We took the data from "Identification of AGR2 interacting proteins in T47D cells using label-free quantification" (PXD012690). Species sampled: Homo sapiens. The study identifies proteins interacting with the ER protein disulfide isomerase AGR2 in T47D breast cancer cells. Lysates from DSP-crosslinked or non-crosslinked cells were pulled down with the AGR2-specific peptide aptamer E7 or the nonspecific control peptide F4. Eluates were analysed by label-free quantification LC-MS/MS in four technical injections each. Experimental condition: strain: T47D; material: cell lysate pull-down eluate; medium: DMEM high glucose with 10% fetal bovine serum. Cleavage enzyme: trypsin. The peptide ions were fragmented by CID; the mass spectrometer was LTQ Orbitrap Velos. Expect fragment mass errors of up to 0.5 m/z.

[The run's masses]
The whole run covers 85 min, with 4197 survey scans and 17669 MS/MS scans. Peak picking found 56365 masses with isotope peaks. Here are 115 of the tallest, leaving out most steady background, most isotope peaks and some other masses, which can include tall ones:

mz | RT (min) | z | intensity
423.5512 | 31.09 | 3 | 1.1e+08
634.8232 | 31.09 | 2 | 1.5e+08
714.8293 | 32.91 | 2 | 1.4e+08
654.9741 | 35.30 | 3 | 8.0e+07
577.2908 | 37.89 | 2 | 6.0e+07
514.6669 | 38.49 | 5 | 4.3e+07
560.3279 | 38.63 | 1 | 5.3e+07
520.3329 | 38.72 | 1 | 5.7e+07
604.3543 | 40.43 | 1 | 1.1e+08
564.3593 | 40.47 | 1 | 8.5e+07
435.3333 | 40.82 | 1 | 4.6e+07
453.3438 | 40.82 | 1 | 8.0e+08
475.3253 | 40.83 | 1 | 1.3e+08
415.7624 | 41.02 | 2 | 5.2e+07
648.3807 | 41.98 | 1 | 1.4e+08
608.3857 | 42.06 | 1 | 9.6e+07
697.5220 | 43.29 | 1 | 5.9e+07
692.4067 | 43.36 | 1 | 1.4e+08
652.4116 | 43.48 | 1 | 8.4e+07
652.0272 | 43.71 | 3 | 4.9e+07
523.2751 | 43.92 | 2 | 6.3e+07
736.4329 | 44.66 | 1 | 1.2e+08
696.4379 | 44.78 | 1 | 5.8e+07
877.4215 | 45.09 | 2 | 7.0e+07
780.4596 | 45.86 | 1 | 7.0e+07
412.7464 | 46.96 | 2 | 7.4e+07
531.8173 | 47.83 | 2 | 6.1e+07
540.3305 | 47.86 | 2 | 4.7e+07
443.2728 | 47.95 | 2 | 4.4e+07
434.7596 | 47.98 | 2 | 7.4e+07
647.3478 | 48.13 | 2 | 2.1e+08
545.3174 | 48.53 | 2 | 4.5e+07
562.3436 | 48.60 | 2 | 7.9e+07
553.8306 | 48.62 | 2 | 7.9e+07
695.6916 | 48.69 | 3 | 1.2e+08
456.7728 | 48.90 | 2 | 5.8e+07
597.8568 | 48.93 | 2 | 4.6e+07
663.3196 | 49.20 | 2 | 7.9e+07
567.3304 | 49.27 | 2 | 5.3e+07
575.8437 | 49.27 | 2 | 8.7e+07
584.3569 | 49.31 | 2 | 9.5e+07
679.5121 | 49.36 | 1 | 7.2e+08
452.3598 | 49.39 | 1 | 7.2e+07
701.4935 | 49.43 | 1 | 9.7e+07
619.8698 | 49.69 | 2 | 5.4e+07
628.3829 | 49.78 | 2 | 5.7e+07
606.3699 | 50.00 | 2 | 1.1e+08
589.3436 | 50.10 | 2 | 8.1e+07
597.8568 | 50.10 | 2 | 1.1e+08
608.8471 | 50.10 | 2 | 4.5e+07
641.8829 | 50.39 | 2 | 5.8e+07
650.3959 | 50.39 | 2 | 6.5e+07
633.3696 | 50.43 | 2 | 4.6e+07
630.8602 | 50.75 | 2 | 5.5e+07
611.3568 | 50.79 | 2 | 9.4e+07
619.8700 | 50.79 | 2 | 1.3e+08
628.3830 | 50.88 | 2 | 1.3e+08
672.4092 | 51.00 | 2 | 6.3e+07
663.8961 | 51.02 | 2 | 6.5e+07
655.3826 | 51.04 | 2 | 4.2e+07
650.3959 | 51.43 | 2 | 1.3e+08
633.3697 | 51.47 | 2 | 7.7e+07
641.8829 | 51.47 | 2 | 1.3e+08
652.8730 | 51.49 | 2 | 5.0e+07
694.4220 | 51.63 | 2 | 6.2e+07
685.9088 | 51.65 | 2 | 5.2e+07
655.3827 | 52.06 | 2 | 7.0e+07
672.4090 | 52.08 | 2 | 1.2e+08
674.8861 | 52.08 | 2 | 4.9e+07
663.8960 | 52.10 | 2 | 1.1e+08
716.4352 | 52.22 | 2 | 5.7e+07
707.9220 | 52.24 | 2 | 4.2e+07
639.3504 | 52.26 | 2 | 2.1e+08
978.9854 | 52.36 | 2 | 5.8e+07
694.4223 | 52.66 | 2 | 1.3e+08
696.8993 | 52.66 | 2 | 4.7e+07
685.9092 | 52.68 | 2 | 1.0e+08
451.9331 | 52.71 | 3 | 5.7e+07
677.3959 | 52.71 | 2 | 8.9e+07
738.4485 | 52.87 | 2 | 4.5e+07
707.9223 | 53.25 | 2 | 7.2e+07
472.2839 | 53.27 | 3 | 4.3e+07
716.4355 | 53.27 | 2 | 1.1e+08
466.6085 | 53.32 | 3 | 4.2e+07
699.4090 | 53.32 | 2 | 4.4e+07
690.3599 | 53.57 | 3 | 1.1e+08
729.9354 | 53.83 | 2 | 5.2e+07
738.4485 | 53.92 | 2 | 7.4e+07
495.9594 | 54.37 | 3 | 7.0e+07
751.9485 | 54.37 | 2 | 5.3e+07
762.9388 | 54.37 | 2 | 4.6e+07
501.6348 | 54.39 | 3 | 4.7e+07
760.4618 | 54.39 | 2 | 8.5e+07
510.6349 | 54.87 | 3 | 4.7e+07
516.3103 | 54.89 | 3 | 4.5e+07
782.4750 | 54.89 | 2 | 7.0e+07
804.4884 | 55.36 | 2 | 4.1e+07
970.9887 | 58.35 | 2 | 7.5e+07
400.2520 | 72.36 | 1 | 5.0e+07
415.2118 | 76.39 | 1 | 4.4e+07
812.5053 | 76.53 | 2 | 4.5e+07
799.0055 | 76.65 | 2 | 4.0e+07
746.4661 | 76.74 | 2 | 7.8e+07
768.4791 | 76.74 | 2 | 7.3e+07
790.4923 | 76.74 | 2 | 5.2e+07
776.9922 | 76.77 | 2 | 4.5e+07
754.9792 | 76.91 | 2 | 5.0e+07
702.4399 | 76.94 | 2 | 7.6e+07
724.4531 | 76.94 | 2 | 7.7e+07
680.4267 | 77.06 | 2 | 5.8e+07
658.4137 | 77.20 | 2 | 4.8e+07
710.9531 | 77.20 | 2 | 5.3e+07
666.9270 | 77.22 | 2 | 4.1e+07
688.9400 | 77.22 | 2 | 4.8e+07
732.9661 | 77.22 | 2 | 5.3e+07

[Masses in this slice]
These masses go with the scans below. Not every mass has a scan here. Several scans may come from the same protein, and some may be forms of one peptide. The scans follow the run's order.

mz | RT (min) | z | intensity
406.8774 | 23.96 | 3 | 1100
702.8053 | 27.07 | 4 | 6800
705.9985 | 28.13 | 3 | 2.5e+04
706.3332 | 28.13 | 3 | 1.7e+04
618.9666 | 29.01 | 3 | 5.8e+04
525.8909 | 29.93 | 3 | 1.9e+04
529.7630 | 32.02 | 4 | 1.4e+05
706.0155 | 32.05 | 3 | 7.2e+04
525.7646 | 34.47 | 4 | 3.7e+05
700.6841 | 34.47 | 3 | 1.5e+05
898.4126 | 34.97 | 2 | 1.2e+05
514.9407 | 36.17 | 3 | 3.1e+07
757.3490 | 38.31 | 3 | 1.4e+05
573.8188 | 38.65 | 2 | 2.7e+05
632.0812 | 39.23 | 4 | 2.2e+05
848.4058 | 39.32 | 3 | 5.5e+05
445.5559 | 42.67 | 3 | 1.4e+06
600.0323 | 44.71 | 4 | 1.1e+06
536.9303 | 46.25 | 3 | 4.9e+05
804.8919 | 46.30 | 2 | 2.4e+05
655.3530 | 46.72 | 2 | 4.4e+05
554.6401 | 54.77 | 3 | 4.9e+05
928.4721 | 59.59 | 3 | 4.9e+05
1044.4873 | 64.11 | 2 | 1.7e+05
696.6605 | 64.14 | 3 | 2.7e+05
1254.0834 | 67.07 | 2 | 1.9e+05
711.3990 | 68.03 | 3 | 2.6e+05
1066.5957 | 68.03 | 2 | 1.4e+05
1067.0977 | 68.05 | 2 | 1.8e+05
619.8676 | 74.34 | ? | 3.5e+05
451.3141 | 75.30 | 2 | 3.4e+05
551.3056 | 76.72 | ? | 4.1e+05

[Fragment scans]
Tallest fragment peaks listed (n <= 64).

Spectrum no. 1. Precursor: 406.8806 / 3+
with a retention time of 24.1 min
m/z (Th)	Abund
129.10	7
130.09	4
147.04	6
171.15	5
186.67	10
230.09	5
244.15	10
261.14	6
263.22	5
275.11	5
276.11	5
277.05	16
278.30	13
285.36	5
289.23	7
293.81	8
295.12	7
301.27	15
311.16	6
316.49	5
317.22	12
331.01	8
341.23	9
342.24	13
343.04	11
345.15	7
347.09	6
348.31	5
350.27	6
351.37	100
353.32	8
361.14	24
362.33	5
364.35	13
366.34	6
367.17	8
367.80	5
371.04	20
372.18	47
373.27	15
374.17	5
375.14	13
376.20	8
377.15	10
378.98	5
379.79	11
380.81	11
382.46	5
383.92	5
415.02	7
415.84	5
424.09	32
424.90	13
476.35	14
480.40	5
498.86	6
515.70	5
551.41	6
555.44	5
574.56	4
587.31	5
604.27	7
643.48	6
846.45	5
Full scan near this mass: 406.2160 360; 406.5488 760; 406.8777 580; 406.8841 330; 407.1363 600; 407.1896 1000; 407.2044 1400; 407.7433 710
Peak labels: y1+ +K = 147.04, y7++ = 366.34, b2+ +KD = 244.15, y1-H2O+ = 129.10, y5-H2O++ = 278.30, a3+ = 345.15, y8++ or b8++ = 424.09
Rank 1: KDEDSAEALLK (weak)

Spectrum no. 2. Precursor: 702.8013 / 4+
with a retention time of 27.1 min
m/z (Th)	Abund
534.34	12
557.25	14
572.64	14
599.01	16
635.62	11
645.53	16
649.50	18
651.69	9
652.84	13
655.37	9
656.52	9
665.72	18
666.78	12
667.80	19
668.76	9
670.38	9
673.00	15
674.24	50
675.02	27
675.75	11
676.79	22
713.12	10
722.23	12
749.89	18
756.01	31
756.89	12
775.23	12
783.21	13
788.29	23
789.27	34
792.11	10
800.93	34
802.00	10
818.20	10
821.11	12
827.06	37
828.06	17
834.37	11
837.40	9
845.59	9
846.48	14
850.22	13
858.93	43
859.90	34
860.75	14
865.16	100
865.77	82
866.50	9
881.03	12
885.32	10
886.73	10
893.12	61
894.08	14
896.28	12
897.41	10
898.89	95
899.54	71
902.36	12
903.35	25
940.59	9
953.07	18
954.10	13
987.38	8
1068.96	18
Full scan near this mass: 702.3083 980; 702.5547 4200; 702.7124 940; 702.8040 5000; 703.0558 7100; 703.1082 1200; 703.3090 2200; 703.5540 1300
Peak labels: y5+ = 557.25, y8+ +GSS = 788.29, y9+ +D = 903.35, y12++ +DRH = 656.52, y14++ +C(cam)E = 800.93, y17++ +EED = 987.38, y18++ +Y = 1068.96, y19+++ +K = 756.01, y21+++ +NV = 827.06, y22+++ +D = 865.16, y23+++ +T = 898.89, b7+ = 834.37, b15++ = 953.07, b16+++ +D = 674.24, b20+++ = 789.27
Rank 1: ITDNVKYEEDC(cam)EDRHDGSSNGNPR at M+1 (weak); ITDN(deam)VKYEEDC(cam)EDRHDGSSNGNPR (very weak)

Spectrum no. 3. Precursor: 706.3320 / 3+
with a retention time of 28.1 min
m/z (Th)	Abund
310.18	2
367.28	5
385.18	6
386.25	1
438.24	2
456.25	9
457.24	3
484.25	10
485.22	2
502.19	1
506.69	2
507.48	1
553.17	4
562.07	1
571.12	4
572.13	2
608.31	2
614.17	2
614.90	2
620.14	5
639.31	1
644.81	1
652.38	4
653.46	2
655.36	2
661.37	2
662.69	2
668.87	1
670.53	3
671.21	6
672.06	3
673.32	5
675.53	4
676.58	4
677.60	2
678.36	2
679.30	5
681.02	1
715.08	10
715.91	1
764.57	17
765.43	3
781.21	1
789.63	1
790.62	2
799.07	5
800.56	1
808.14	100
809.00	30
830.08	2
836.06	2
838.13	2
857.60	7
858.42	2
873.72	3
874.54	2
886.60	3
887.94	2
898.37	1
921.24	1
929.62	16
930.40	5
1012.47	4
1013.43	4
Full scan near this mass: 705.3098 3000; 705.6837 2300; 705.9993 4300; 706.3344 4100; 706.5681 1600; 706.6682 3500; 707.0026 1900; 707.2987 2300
Peak labels: y4+ = 484.25, y9+ = 1012.47, y13++ = 715.08, y15++ +SV = 808.14, y16++ +V = 857.60, y18++ +SG = 929.62, b4-H2O+ = 385.18, y14++ or b15-H2O++ = 764.57, b4-H2O+ 13C = 386.25, y4+ 13C = 485.22
Rank 1: EESGVSVSNSQPTNESHSIK at M+1 (weak); EESGVSVSN(deam)SQPTNESHSIK (very weak); EESGVSVSNSQ(deam)PTNESHSIK (very weak)

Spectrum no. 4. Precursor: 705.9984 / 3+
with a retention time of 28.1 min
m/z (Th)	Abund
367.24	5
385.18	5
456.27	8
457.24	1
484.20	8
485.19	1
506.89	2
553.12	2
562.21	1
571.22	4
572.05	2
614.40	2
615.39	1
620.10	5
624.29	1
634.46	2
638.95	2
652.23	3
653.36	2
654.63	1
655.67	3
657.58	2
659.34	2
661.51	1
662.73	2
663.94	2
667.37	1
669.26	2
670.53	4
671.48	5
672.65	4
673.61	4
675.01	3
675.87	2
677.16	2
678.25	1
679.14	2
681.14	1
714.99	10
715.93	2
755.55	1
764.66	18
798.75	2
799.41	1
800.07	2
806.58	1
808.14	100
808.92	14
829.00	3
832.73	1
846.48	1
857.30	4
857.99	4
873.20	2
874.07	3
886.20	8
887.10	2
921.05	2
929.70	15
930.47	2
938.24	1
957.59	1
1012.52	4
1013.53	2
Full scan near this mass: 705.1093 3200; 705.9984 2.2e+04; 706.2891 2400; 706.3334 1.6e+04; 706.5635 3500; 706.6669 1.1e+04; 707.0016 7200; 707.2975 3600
Peak labels: y4+ = 484.20, y9+ = 1012.52, y9++ = 506.89, y12++ +NSQ = 671.48, y13++ +S = 714.99, y15++ +SV = 808.14, y16++ +V = 857.30, y18++ +SG = 929.70, y14++ or b15-H2O++ = 764.66, y4+ 13C = 485.19, y9+ 13C = 1013.53
Rank 1: EESGVSVSNSQPTNESHSIK (very strong)

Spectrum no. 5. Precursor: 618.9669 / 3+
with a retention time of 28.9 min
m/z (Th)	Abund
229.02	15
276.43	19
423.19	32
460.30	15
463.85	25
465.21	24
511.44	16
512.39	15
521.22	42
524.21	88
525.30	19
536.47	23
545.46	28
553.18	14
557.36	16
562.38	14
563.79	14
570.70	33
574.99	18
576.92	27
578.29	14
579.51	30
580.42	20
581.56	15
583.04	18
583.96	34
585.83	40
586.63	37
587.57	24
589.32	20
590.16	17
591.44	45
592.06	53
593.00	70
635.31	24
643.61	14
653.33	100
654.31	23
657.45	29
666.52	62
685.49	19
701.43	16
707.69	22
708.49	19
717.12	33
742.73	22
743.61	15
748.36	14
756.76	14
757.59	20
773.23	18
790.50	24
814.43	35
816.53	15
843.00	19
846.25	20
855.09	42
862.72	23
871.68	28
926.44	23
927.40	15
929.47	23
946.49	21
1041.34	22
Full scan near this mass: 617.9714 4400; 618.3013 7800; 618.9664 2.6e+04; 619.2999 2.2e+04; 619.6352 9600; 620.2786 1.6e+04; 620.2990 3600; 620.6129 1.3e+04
Peak labels: none
Rank 1: none found

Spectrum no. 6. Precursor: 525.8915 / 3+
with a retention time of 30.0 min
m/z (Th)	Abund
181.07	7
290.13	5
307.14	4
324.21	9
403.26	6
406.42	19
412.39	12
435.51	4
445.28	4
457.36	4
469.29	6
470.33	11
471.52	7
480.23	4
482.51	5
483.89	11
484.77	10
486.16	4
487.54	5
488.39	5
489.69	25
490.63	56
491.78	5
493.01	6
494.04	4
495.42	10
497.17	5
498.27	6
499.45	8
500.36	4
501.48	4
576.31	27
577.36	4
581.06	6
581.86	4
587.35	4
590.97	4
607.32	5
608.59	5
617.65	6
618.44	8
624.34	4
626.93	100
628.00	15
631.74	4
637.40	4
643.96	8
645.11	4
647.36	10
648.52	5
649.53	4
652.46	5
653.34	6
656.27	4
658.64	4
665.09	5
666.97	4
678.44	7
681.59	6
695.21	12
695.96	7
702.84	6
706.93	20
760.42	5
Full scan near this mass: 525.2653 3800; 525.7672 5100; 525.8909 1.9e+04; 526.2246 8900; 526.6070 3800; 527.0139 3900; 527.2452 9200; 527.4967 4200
Peak labels: y2+ +C(cam)K = 307.14, y3+ +Y = 470.33, y4+ +H = 607.32, y5+ +A = 678.44, y8++ +EVA = 489.69, y10++ +SS = 576.31, y11++ +T = 626.93, y12++ +C(cam) = 706.93, b2+ +YC(cam) = 324.21
Rank 1: YC(cam)TSSEVAAHYC(cam)K (very strong)

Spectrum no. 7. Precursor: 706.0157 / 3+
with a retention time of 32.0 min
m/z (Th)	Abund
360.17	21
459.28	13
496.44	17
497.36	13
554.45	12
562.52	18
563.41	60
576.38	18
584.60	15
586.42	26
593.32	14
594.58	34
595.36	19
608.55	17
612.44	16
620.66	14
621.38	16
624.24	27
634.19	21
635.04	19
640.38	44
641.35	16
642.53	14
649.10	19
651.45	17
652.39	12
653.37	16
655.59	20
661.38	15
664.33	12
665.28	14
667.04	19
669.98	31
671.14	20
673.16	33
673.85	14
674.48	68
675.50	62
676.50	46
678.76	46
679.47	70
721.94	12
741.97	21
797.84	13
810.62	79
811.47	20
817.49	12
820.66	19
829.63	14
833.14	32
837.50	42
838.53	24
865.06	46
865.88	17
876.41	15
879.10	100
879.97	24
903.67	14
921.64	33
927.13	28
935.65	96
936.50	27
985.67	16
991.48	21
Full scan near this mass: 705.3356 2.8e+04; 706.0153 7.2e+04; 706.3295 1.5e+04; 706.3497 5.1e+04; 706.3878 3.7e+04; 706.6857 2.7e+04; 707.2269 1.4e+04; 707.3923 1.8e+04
Peak labels: y4+ = 459.28, y6+ +SQ = 674.48, y7+ +Y = 837.50, y9++ +C(cam)Q = 563.41, y12++ +LED = 741.97, y13++ +H = 810.62, y14++ +H = 879.10, y15++ +I = 935.65, b3+ +M(ox)VI = 360.17, b5+ +HH = 634.19, b7+ +LE = 876.41, b8+ +D = 991.48, b8++ = 496.44, b9++ +C(cam) = 576.38, b10++ +Q = 640.38, b11++ +Y = 721.94, b13++ +SQ = 829.63, b14++ +A = 865.06, b15++ +L = 921.64, y7+ 13C = 838.53
Rank 1: M(ox)VIHHLEDC(cam)QYSQALKK (very strong)

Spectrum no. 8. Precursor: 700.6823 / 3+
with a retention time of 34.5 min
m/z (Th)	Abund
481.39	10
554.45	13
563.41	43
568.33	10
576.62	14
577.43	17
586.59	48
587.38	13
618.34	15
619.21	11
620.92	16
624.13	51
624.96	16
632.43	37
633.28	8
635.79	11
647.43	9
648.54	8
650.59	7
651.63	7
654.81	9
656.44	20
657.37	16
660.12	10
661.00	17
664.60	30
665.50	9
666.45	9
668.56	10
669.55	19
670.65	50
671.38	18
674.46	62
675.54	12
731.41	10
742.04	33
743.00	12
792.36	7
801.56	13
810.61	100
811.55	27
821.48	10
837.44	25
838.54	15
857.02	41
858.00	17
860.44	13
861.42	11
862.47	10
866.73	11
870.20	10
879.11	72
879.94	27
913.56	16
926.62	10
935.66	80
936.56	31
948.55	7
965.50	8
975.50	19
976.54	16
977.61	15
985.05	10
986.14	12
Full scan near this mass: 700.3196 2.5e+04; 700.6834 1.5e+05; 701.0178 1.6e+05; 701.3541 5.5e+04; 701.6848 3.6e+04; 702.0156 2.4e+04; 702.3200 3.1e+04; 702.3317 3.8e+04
Compared with scan 7, the neutral mass is about 16.00 Da lighter. Shared peaks include that scan's y6+, y7+, y9++, y12++, y13++, y14++ and y15++. Moved by the same mass, divided by the ion's charge: that scan's b5+ to 618.34, b7+ to 860.44, b8+ to 975.50, b9++ to 568.33, b10++ to 632.43.
Peak labels: y6+ = 674.46, y7+ +Y = 837.44, y8+ +Q = 965.50, y9++ +C(cam) = 563.41, y10++ +D = 620.92, y12++ +LE = 742.04, y13++ +H = 810.61, y14++ +H = 879.11, y14+++ = 586.59, y15++ +I = 935.66, y15+++ = 624.13, y16++ +V = 985.05, b4+ = 481.39, b5+ +H = 618.34, b6+ +L = 731.41, b7+ +E = 860.44, b8+ +D = 975.50, b9++ +C(cam) = 568.33, b10++ +Q = 632.43, b13++ +YSQ = 821.48, b14++ +A = 857.02, b15++ +L = 913.56, y8-NH3+ = 948.55, y6+ 13C = 675.54, y7+ 13C = 838.54
Rank 1: MVIHHLEDC(cam)QYSQALKK (very strong)

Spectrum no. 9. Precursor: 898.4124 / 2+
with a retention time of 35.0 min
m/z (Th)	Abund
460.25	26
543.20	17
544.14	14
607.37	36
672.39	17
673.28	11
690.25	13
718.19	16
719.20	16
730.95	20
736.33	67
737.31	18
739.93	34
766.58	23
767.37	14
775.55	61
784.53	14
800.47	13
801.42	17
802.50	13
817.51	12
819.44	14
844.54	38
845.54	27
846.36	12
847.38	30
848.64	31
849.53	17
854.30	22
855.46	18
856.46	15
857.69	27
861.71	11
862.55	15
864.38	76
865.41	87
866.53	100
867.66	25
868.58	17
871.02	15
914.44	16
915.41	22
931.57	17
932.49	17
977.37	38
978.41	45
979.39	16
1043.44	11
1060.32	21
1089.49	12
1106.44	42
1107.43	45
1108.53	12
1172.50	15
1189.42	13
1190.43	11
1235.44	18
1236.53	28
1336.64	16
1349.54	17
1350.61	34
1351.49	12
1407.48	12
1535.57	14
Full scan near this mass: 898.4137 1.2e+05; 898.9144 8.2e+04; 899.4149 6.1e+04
Peak labels: y4+ = 460.25, y5+ +M(ox) = 607.37, y6+ +E = 736.33, y7+ +Q = 864.38, y8+ +I = 977.37, y9+ +E = 1106.44, y10+ +E = 1235.44, y11+ +N = 1349.54, y12++ +Q(deam) = 739.93, y13++ +A = 775.55, b6+ = 690.25, b7+ +E = 819.44, b8+ +I = 932.49, b9+ +Q = 1060.32, b10+ +E = 1189.42, b11+ +M(ox) = 1336.64, b12+ +A = 1407.48, b13+ +Q = 1535.57, y9-NH3+ = 1089.49, b5-H2O+ = 543.20, b6-H2O+ = 672.39, b7-H2O+ = 801.42, b8-H2O+ = 914.44, b8-NH3+ = 915.41, b9-NH3+ = 1043.44, b10-NH3+ = 1172.50, y6+ 13C = 737.31, b10+ 13C = 1190.43
Rank 1: VFAQ(deam)NEEIQEM(ox)AQNK (moderate); VFAQN(deam)EEIQEM(ox)AQNK (very weak)
Localization is not certain.

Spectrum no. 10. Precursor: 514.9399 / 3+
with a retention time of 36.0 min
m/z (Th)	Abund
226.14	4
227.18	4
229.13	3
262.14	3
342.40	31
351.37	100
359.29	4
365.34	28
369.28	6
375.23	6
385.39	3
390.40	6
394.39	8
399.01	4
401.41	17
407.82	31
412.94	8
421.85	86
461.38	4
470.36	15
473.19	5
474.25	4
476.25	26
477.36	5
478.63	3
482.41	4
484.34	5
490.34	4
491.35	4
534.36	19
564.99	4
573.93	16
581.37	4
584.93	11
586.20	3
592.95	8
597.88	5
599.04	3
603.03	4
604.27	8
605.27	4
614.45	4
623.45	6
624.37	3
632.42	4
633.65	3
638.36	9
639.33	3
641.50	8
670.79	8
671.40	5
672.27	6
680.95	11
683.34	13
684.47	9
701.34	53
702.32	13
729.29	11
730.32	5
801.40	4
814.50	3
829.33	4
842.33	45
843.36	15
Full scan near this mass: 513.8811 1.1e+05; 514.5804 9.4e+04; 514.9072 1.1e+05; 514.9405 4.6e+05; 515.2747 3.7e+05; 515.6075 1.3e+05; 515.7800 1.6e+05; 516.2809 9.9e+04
Peak labels: y6+ = 729.29, y6++ = 365.34, y7+ +L = 842.33, y7++ = 421.85, y8++ +P = 470.36, b2+ +ID = 229.13, b4+ +VY = 491.35, b5+ +L = 604.27, b6+ +P = 701.34, b6++ = 351.37, b7+ +L = 814.50, b7++ = 407.82, b8++ +H = 476.25, b4-H2O+ = 473.19, b6-H2O+ = 683.34, b6-H2O++ = 342.40, b5+ 13C = 605.27, b6+ 13C = 702.32, y6+ 13C = 730.32, y7+ 13C = 843.36
Rank 1: IDVYLPLHSSQDR (moderate)

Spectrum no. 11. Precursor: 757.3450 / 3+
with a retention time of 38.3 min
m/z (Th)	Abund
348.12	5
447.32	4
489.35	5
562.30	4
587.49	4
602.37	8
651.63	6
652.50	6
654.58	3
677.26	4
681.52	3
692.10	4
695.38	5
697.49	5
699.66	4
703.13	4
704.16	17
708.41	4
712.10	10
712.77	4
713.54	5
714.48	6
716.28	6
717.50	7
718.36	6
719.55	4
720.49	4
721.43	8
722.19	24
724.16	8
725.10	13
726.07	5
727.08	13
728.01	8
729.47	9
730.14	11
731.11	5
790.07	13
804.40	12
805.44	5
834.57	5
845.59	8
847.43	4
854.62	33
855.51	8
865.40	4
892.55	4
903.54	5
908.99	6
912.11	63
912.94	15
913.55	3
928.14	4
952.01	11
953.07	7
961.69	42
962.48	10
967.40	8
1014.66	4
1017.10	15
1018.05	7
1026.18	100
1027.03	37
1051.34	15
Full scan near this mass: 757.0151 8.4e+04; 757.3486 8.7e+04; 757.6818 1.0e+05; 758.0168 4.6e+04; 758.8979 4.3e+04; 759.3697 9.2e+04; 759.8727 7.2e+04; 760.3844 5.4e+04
Peak labels: y5+ = 489.35, y6+ +I = 602.37, y7+ +D = 717.50, y8+ +S = 804.40, y9+ +Y = 967.40, y13++ = 712.10, y14++ +R = 790.07, y15++ +E = 854.62, y16++ +D = 912.11, y17++ +V = 961.69, y18++ +E = 1026.18, b3+ +AM(ox)E = 348.12, b4+ +V = 447.32, b5+ +D = 562.30, b7+ +ER = 847.43, y18-H2O++ = 1017.10, y8+ 13C = 805.44
Rank 1: AM(ox)EVDERPTEQYSDIGGLDK at M+1 (moderate); AM(ox)EVDERPTEQ(deam)YSDIGGLDK (very weak)
A deamidated peptide is hard to tell from a heavier isotope of the unmodified one.

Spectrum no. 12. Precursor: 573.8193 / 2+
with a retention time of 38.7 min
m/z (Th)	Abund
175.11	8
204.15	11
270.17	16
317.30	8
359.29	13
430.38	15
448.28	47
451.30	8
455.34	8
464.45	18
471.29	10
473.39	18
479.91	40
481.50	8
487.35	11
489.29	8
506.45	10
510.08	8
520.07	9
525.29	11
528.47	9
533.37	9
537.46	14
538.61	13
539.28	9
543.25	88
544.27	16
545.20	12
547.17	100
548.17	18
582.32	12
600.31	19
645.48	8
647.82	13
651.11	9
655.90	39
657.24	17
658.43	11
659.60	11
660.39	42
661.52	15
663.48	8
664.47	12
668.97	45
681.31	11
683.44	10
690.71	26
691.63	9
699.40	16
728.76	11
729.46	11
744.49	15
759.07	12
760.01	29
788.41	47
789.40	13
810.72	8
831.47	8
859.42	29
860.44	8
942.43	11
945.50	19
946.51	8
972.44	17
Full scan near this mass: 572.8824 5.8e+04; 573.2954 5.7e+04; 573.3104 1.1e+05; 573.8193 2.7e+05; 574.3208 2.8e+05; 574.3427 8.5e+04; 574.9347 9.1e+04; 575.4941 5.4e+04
Peak labels: y1+ +R = 175.11, y4+ +KMI = 547.17, y5+ +L = 660.39, y6+ +K = 788.41, b6+ = 600.31, b8+ +KM = 859.42, b9+ +I = 972.44, y2-H2O+ = 270.17, b6-H2O+ = 582.32, y4+ 13C = 548.17, y5+ 13C = 661.52, y6+ 13C = 789.40, b8+ 13C = 860.44
Rank 1: GGEDKLKMIR (very strong)

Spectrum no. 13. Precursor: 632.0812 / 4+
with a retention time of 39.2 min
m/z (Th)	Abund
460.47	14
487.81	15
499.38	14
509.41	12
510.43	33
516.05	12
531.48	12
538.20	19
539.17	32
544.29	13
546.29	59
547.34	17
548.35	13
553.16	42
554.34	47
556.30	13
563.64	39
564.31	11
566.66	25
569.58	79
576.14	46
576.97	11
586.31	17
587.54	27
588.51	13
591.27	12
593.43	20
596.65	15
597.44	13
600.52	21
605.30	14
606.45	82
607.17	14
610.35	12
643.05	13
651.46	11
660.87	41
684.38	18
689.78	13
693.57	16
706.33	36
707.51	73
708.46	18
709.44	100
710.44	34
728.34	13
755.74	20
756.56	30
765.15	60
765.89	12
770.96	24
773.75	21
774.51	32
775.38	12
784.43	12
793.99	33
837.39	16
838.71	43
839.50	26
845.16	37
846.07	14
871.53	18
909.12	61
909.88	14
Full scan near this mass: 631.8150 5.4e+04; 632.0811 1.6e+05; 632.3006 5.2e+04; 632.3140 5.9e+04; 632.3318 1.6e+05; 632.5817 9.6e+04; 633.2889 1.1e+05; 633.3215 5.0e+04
Peak labels: y5+ = 546.29, y6+ +Y = 709.44, y7+ +Q = 837.39, y14++ = 871.53, b5+ = 554.34, b7+ +MV = 784.43, b10++ +IHH = 586.31, b11++ +L = 643.05, b12++ +E = 707.51, b13++ +D = 765.15, b13+++ = 510.43, b14++ +C(cam) = 845.16, b15++ +Q = 909.12, b15+++ = 606.45, b16+++ +Y = 660.87, b20+++ = 793.99, y5+ 13C = 547.34, y6+ 13C = 710.44
Rank 1: SKKPLMVIHHLEDC(cam)QYSQALK (very strong)

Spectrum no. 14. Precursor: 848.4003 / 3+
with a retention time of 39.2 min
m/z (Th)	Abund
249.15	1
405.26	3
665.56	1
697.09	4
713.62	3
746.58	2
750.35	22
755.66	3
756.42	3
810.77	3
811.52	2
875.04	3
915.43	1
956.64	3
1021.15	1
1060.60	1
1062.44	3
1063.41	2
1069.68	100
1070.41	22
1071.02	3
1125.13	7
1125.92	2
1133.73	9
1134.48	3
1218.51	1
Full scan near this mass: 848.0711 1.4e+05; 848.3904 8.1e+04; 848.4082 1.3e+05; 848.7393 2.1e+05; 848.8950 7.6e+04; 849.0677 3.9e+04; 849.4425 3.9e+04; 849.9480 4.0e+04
Peak labels: y12++ = 697.09, y15++ +QEV = 875.04, y16++ +Y = 956.64, y18++ +PE = 1069.68, y18+++ = 713.62, y19++ +Q = 1133.73, b3+ +LYQ = 405.26, b17++ = 1070.41, y19-H2O+++ or y19-NH3+++ = 750.35
Rank 1: LYQPEYQEVSTEEQREEISGK at M+1 (very weak); LYQ(deam)PEYQEVSTEEQREEISGK (very weak); LYQPEYQ(deam)EVSTEEQREEISGK (very weak); LYQPEYQEVSTEEQ(deam)REEISGK (very weak)

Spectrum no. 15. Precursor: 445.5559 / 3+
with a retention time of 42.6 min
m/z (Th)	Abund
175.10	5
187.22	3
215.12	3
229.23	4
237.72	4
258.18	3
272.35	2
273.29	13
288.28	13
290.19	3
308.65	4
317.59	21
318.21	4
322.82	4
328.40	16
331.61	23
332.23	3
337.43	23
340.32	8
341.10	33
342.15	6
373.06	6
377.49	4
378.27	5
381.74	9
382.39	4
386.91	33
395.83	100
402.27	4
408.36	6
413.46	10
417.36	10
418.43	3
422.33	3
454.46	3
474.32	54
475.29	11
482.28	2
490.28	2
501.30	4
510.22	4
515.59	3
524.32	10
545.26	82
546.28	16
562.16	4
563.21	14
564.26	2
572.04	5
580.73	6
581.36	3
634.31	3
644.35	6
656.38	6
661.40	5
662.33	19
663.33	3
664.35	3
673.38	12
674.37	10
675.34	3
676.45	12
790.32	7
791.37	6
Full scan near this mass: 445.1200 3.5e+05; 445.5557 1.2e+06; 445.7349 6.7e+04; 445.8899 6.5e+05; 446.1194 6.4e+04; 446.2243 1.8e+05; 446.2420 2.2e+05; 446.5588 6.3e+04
Peak labels: none
Rank 1: unknown

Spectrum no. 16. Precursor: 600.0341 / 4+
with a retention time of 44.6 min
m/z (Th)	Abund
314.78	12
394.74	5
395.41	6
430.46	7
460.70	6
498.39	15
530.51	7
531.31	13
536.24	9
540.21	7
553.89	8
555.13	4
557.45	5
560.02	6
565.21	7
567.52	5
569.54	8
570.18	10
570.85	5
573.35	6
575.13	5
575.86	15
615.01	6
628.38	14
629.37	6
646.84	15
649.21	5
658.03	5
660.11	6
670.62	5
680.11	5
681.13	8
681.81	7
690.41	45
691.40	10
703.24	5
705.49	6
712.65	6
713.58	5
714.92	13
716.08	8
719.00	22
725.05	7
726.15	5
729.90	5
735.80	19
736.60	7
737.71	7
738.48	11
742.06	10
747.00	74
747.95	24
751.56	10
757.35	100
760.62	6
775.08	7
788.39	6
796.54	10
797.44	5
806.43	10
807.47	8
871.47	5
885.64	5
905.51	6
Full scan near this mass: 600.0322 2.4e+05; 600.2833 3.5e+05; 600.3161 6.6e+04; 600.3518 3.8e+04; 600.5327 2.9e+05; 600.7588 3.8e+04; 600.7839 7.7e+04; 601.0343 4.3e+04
Peak labels: y7+ = 806.43, y10++ +TC(cam)A = 570.18, y13++ +SHM = 747.00, b5+ = 628.38, b5++ = 314.78, b13++ = 796.54, b13+++ = 531.31, y13-H2O++ = 738.48, b5+ 13C = 629.37
Rank 1: RDVKEIYSHMTC(cam)ATDTQN(deam)VK (weak); RDVKEIYSHMTC(cam)ATDTQ(deam)NVK (very weak)
Localization is not certain.

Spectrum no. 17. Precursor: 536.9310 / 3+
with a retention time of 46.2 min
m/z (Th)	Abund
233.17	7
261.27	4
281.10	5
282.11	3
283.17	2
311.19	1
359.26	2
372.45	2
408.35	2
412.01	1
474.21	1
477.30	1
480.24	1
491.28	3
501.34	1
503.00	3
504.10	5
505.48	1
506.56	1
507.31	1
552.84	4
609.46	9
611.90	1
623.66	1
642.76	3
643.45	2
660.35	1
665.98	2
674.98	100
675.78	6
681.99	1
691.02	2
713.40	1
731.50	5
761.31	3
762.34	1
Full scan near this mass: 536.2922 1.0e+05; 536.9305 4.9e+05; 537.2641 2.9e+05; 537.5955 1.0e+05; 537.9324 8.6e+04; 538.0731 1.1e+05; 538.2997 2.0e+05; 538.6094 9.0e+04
Peak labels: y9++ = 552.84, y10++ +L = 609.46, y11++ +M = 674.98, y12++ +I = 731.50, b2+ +FI = 261.27, a2+ = 233.17
Rank 1: FIMLNLM(ox)HETTDK (strong)

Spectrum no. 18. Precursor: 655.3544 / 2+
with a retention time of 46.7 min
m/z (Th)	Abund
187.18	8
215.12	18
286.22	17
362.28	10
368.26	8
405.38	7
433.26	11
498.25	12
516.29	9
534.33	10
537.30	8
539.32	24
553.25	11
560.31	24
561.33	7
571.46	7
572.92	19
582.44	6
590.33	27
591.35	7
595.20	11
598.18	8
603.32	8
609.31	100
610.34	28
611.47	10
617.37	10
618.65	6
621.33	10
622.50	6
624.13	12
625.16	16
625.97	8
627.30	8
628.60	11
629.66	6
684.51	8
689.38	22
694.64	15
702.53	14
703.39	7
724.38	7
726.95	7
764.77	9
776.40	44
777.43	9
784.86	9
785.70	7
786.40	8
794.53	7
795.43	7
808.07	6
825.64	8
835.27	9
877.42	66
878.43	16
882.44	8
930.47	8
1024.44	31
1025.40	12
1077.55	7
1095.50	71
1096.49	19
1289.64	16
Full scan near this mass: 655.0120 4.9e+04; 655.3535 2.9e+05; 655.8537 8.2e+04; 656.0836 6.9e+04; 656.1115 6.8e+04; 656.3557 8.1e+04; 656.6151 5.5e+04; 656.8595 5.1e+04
Peak labels: y3+ +TNK = 362.28, y5+ +DL = 590.33, y6+ +V = 689.38, y7+ +S = 776.40, y8+ +T = 877.42, y9+ +F = 1024.44, y10+ +A = 1095.50, b2+ +TL = 215.12, b3+ +A = 286.22, b4+ +F = 433.26, b5+ +T = 534.33, b6+ +S = 621.33, b8+ +VD = 835.27, y10-H2O+ = 1077.55, b5-H2O+ = 516.29, b6-H2O+ = 603.32, b9-H2O+ = 930.47, a2+ = 187.18, a4+ = 405.38, y5+ 13C = 591.35, y7+ 13C = 777.43, y8+ 13C = 878.43, y9+ 13C = 1025.40, y10+ 13C = 1096.49
Rank 1: TLAFTSVDLTNK (very strong)

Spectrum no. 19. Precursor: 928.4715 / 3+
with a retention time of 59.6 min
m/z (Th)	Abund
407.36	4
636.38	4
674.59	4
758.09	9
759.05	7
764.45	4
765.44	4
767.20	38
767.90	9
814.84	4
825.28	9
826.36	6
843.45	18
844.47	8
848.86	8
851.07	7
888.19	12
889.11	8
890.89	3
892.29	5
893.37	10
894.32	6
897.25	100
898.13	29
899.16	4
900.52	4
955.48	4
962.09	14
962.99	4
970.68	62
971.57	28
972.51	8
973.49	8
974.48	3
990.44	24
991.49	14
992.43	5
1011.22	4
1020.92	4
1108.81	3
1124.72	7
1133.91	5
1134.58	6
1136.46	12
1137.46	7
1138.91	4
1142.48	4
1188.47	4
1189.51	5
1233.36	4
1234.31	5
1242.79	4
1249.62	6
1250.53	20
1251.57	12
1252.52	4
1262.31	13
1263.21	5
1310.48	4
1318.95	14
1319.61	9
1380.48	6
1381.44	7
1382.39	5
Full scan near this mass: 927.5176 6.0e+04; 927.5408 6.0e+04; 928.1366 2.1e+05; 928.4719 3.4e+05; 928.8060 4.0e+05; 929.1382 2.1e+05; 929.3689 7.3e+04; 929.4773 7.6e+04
Peak labels: y5+ = 636.38, y6+ +Q = 764.45, y7+ +E = 893.37, y9+ +NE = 1136.46, y10+ +L = 1249.62, y15++ = 897.25, y16++ +F = 970.68, y21++ = 1242.79, b8+ = 843.45, b9+ +F = 990.44, b11+ +PY = 1250.53, b21++ = 1188.47, b22++ +F = 1262.31, b23++ +L = 1318.95, b8-H2O+ = 825.28, b9-NH3+ = 973.49, b15-H2O++ = 814.84, a12+ = 1319.61, b14++ or y13++ = 767.20, b8+ 13C = 844.47, y7+ 13C = 894.32, b9-NH3+ 13C = 974.48, b9+ 13C = 991.49, y9+ 13C = 1137.46, b11+ 13C = 1251.57
Rank 1: GQLTTDQVFPYPSVLNEEQTQFLK at M+1 (moderate)

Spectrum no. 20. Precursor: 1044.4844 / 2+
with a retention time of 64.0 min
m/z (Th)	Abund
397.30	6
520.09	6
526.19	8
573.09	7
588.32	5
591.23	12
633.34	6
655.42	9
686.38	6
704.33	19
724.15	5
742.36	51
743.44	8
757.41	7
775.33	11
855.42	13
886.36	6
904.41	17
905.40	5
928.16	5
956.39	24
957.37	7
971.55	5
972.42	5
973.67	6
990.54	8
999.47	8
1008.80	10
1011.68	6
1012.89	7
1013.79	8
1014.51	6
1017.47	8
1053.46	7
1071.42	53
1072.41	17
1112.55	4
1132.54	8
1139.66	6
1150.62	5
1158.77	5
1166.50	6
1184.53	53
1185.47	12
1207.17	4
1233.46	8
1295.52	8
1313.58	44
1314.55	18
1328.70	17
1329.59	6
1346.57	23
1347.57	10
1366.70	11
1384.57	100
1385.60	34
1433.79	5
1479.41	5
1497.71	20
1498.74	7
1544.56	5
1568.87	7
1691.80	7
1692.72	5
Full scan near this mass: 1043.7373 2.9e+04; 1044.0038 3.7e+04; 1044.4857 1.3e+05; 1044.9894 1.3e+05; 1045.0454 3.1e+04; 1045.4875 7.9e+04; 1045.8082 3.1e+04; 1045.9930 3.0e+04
Peak labels: y3+ +SYK = 397.30, y4+ +E = 526.19, y5+ +E = 655.42, y6+ +S = 742.36, y7+ +L = 855.42, y8+ +T = 956.39, y9+ +D = 1071.42, y10+ +L = 1184.53, y11+ +E = 1313.58, y12+ +A = 1384.57, y13+ +I = 1497.71, y14+ +A = 1568.87, y17++ +FDD = 973.67, y18++ +A = 1008.80, b5+ = 520.09, b6+ +A = 591.23, b7+ +I = 704.33, b8+ +A = 775.33, b9+ +E = 904.41, b10+ +L = 1017.47, b11+ +D = 1132.54, b12+ +T = 1233.46, b13+ +L = 1346.57, b14+ +S = 1433.79, b16+ +EE = 1691.80, y9-H2O+ = 1053.46, y10-H2O+ = 1166.50, y11-H2O+ = 1295.52, y12-H2O+ = 1366.70, b6-H2O+ = 573.09, b7-H2O+ = 686.38, b8-H2O+ = 757.41, b9-H2O+ = 886.36, b10-H2O+ = 999.47, b13-H2O+ = 1328.70, y6+ 13C = 743.44, b9+ 13C = 905.40, y8+ 13C = 957.37, y9+ 13C = 1072.41, y10+ 13C = 1185.47, y11+ 13C = 1314.55, b13-H2O+ 13C = 1329.59, b13+ 13C = 1347.57, y12+ 13C = 1385.60, y13+ 13C = 1498.74, b16+ 13C = 1692.72
Rank 1: AAFDDAIAELDTLSEESYK (very strong)

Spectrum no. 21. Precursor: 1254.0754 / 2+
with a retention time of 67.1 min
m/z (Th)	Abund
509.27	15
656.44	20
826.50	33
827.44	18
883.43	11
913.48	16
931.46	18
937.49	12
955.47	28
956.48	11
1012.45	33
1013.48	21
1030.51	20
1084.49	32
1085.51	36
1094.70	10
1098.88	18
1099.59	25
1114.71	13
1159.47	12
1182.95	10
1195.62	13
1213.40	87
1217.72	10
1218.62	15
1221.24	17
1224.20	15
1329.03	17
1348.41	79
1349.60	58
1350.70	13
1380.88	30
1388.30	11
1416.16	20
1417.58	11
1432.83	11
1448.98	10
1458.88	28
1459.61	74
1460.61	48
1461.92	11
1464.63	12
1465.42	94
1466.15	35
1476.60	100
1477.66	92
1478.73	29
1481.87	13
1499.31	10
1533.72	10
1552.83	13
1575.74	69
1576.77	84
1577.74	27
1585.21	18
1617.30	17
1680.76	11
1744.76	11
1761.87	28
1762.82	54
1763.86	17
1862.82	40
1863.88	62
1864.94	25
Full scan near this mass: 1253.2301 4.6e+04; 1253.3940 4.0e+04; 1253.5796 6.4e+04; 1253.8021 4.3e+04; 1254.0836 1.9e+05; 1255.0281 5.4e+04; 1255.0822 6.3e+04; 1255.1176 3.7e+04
Peak labels: y4+ = 509.27, y5+ +F = 656.44, y7+ +GL = 826.50, y8+ +E = 955.47, y9+ +E = 1084.49, y12+ +Q(deam)TY = 1477.66, y13+ +V = 1576.77, y14+ +W = 1762.82, y15+ +T = 1863.88, b8+ = 931.46, b9+ +V = 1030.51, b10+ +Q(deam) = 1159.47, y8-H2O+ = 937.49, y14-H2O+ = 1744.76, b8-H2O+ = 913.48, b9-H2O+ = 1012.45, y7+ 13C = 827.44, y8+ 13C = 956.48, b9-H2O+ 13C = 1013.48, y12+ 13C = 1478.73, y13+ 13C = 1577.74, y14+ 13C = 1763.86, y15+ 13C = 1864.94
Rank 1: GWGDDITWVQ(deam)TYEEGLFYAQK (moderate); GWGDDITWVQTYEEGLFYAQK at M+1 (very weak)
A deamidated peptide is hard to tell from a heavier isotope of the unmodified one.

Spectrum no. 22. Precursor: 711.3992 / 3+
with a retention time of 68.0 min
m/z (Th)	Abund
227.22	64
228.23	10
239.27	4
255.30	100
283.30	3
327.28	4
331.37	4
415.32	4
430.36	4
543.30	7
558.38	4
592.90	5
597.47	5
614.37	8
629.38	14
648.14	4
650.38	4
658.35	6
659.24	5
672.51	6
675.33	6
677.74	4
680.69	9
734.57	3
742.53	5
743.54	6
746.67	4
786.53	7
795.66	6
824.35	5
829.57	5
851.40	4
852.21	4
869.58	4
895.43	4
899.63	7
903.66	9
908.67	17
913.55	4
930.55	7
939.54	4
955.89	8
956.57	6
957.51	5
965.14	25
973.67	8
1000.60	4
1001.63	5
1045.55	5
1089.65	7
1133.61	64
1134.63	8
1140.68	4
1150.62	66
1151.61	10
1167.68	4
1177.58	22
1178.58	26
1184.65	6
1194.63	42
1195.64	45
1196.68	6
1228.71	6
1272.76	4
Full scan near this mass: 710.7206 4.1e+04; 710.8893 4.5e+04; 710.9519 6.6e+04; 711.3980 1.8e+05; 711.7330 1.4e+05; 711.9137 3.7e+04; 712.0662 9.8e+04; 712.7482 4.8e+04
Peak labels: y5+ = 558.38, y6+ +A = 629.38, y7+ +L = 742.53, y8+ +S = 829.57, y8++ = 415.32, y9+ +T = 930.55, y16++ = 795.66, y19++ +ENL = 973.67, b5+ = 543.30, b6+ +A = 614.37, b11+ = 1089.65, b18++ = 908.67, y9-NH3+ = 913.55, y12-NH3+ = 1228.71, b12-H2O+ = 1184.65
Rank 1: SVENLATATTTLTSLAQLLGK (very strong)

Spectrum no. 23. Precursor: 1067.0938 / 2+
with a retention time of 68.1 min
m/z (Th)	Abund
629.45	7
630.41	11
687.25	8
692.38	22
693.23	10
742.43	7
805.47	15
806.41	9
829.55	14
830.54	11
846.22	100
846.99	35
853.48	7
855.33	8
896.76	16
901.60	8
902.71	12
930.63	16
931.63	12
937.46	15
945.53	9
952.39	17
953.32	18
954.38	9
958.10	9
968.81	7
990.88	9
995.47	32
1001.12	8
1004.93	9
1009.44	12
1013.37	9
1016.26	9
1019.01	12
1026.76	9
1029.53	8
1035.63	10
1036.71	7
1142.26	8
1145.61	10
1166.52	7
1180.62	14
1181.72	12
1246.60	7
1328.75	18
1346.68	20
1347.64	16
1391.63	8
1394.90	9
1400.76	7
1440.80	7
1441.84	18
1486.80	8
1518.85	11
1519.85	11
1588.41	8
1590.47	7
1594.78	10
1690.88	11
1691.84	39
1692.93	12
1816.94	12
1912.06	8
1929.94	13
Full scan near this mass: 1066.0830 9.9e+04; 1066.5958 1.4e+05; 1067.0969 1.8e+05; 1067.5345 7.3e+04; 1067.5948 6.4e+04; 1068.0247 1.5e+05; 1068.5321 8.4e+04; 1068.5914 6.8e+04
Peak labels: y6+ = 629.45, y7+ +L = 742.43, y8+ +S = 829.55, y9+ +T = 930.63, y13+ = 1346.68, y15+ +TA = 1518.85, b14+ = 1391.63, b18+ = 1816.94, b19+ +L = 1929.94, y13-H2O+ = 1328.75, y14-NH3+ = 1400.76, b15-H2O+ = 1486.80, b19-H2O+ = 1912.06, y9+ 13C = 931.63, y13+ 13C = 1347.64, y15+ 13C = 1519.85
Rank 1: SVEN(deam)LATATTTLTSLAQLLGK (very weak); SVENLATATTTLTSLAQLLGK at M+1 (very weak)

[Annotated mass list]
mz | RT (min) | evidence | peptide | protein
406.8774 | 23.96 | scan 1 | KDEDSAEALLK (uncertain) | SPTAN1, if the peptide is right
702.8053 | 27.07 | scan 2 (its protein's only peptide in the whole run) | ITDNVKYEEDC(cam)EDRHDGSSNGNPR at M+1 (only a guess) | TFAP2C, if the peptide is right (rests on one peptide)
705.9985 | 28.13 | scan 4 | EESGVSVSNSQPTNESHSIK | SLC29A1
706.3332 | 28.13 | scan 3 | EESGVSVSNSQPTNESHSIK at M+1 (modification uncertain) | SLC29A1
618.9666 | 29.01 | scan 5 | no label | -
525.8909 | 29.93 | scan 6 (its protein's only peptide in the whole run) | YC(cam)TSSEVAAHYC(cam)K | ABCA3 (rests on one peptide)
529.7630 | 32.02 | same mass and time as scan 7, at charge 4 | M(ox)VIHHLEDC(cam)QYSQALKK | AGR3
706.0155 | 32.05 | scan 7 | M(ox)VIHHLEDC(cam)QYSQALKK | AGR3
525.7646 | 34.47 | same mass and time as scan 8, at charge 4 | MVIHHLEDC(cam)QYSQALKK | AGR3
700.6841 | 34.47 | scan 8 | MVIHHLEDC(cam)QYSQALKK | AGR3
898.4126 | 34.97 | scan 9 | VFAQ(deam)NEEIQEM(ox)AQNK (site uncertain) | AGR3
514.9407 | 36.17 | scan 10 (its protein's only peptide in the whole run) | IDVYLPLHSSQDR (uncertain) | MAPKAP1, if the peptide is right (rests on one peptide)
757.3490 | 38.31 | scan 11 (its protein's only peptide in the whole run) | AM(ox)EVDERPTEQYSDIGGLDK at M+1 (uncertain) | PSMC3 (rests on one peptide)
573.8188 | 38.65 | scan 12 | GGEDKLKMIR | YWHAE
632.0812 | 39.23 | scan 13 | SKKPLMVIHHLEDC(cam)QYSQALK | AGR3
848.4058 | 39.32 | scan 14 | LYQPEYQEVSTEEQREEISGK at M+1 (modification uncertain) | HYOU1
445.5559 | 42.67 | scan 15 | no label | -
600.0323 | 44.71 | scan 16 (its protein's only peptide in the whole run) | RDVKEIYSHMTC(cam)ATDTQN(deam)VK (site uncertain) | GNAT1 (rests on one peptide)
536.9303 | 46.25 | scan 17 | FIMLNLM(ox)HETTDK | AGR3
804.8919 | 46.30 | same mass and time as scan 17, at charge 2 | FIMLNLM(ox)HETTDK | AGR3
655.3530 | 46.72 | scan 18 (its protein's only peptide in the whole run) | TLAFTSVDLTNK | ACOT13 (rests on one peptide)
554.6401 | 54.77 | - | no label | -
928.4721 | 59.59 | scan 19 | GQLTTDQVFPYPSVLNEEQTQFLK at M+1 (uncertain) | ACADVL, if the peptide is right
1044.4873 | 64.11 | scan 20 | AAFDDAIAELDTLSEESYK | YWHAE
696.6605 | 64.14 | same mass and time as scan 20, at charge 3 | AAFDDAIAELDTLSEESYK | YWHAE
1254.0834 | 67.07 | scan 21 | GWGDDITWVQ(deam)TYEEGLFYAQK (uncertain) | AGR3
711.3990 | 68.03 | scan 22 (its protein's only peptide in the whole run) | SVENLATATTTLTSLAQLLGK | PIGS (rests on one peptide)
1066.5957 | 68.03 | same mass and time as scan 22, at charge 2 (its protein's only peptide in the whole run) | SVENLATATTTLTSLAQLLGK | PIGS (rests on one peptide)
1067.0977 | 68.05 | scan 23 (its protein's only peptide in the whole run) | SVEN(deam)LATATTTLTSLAQLLGK (only a guess) | PIGS, if the peptide is right (rests on one peptide)
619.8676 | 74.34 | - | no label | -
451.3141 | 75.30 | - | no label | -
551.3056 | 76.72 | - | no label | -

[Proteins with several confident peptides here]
- Scans 7, 8, 9, 13, 17 and 21: 5 peptides of Anterior gradient protein 3 (AGR3, Q8TD06). These scans cover residues 37-107 of its 166 residues.
- Scans 12 and 20: 2 peptides of 14-3-3 protein epsilon (YWHAE, P62258). These scans cover residues 74-83 and 197-215 of its 255 residues.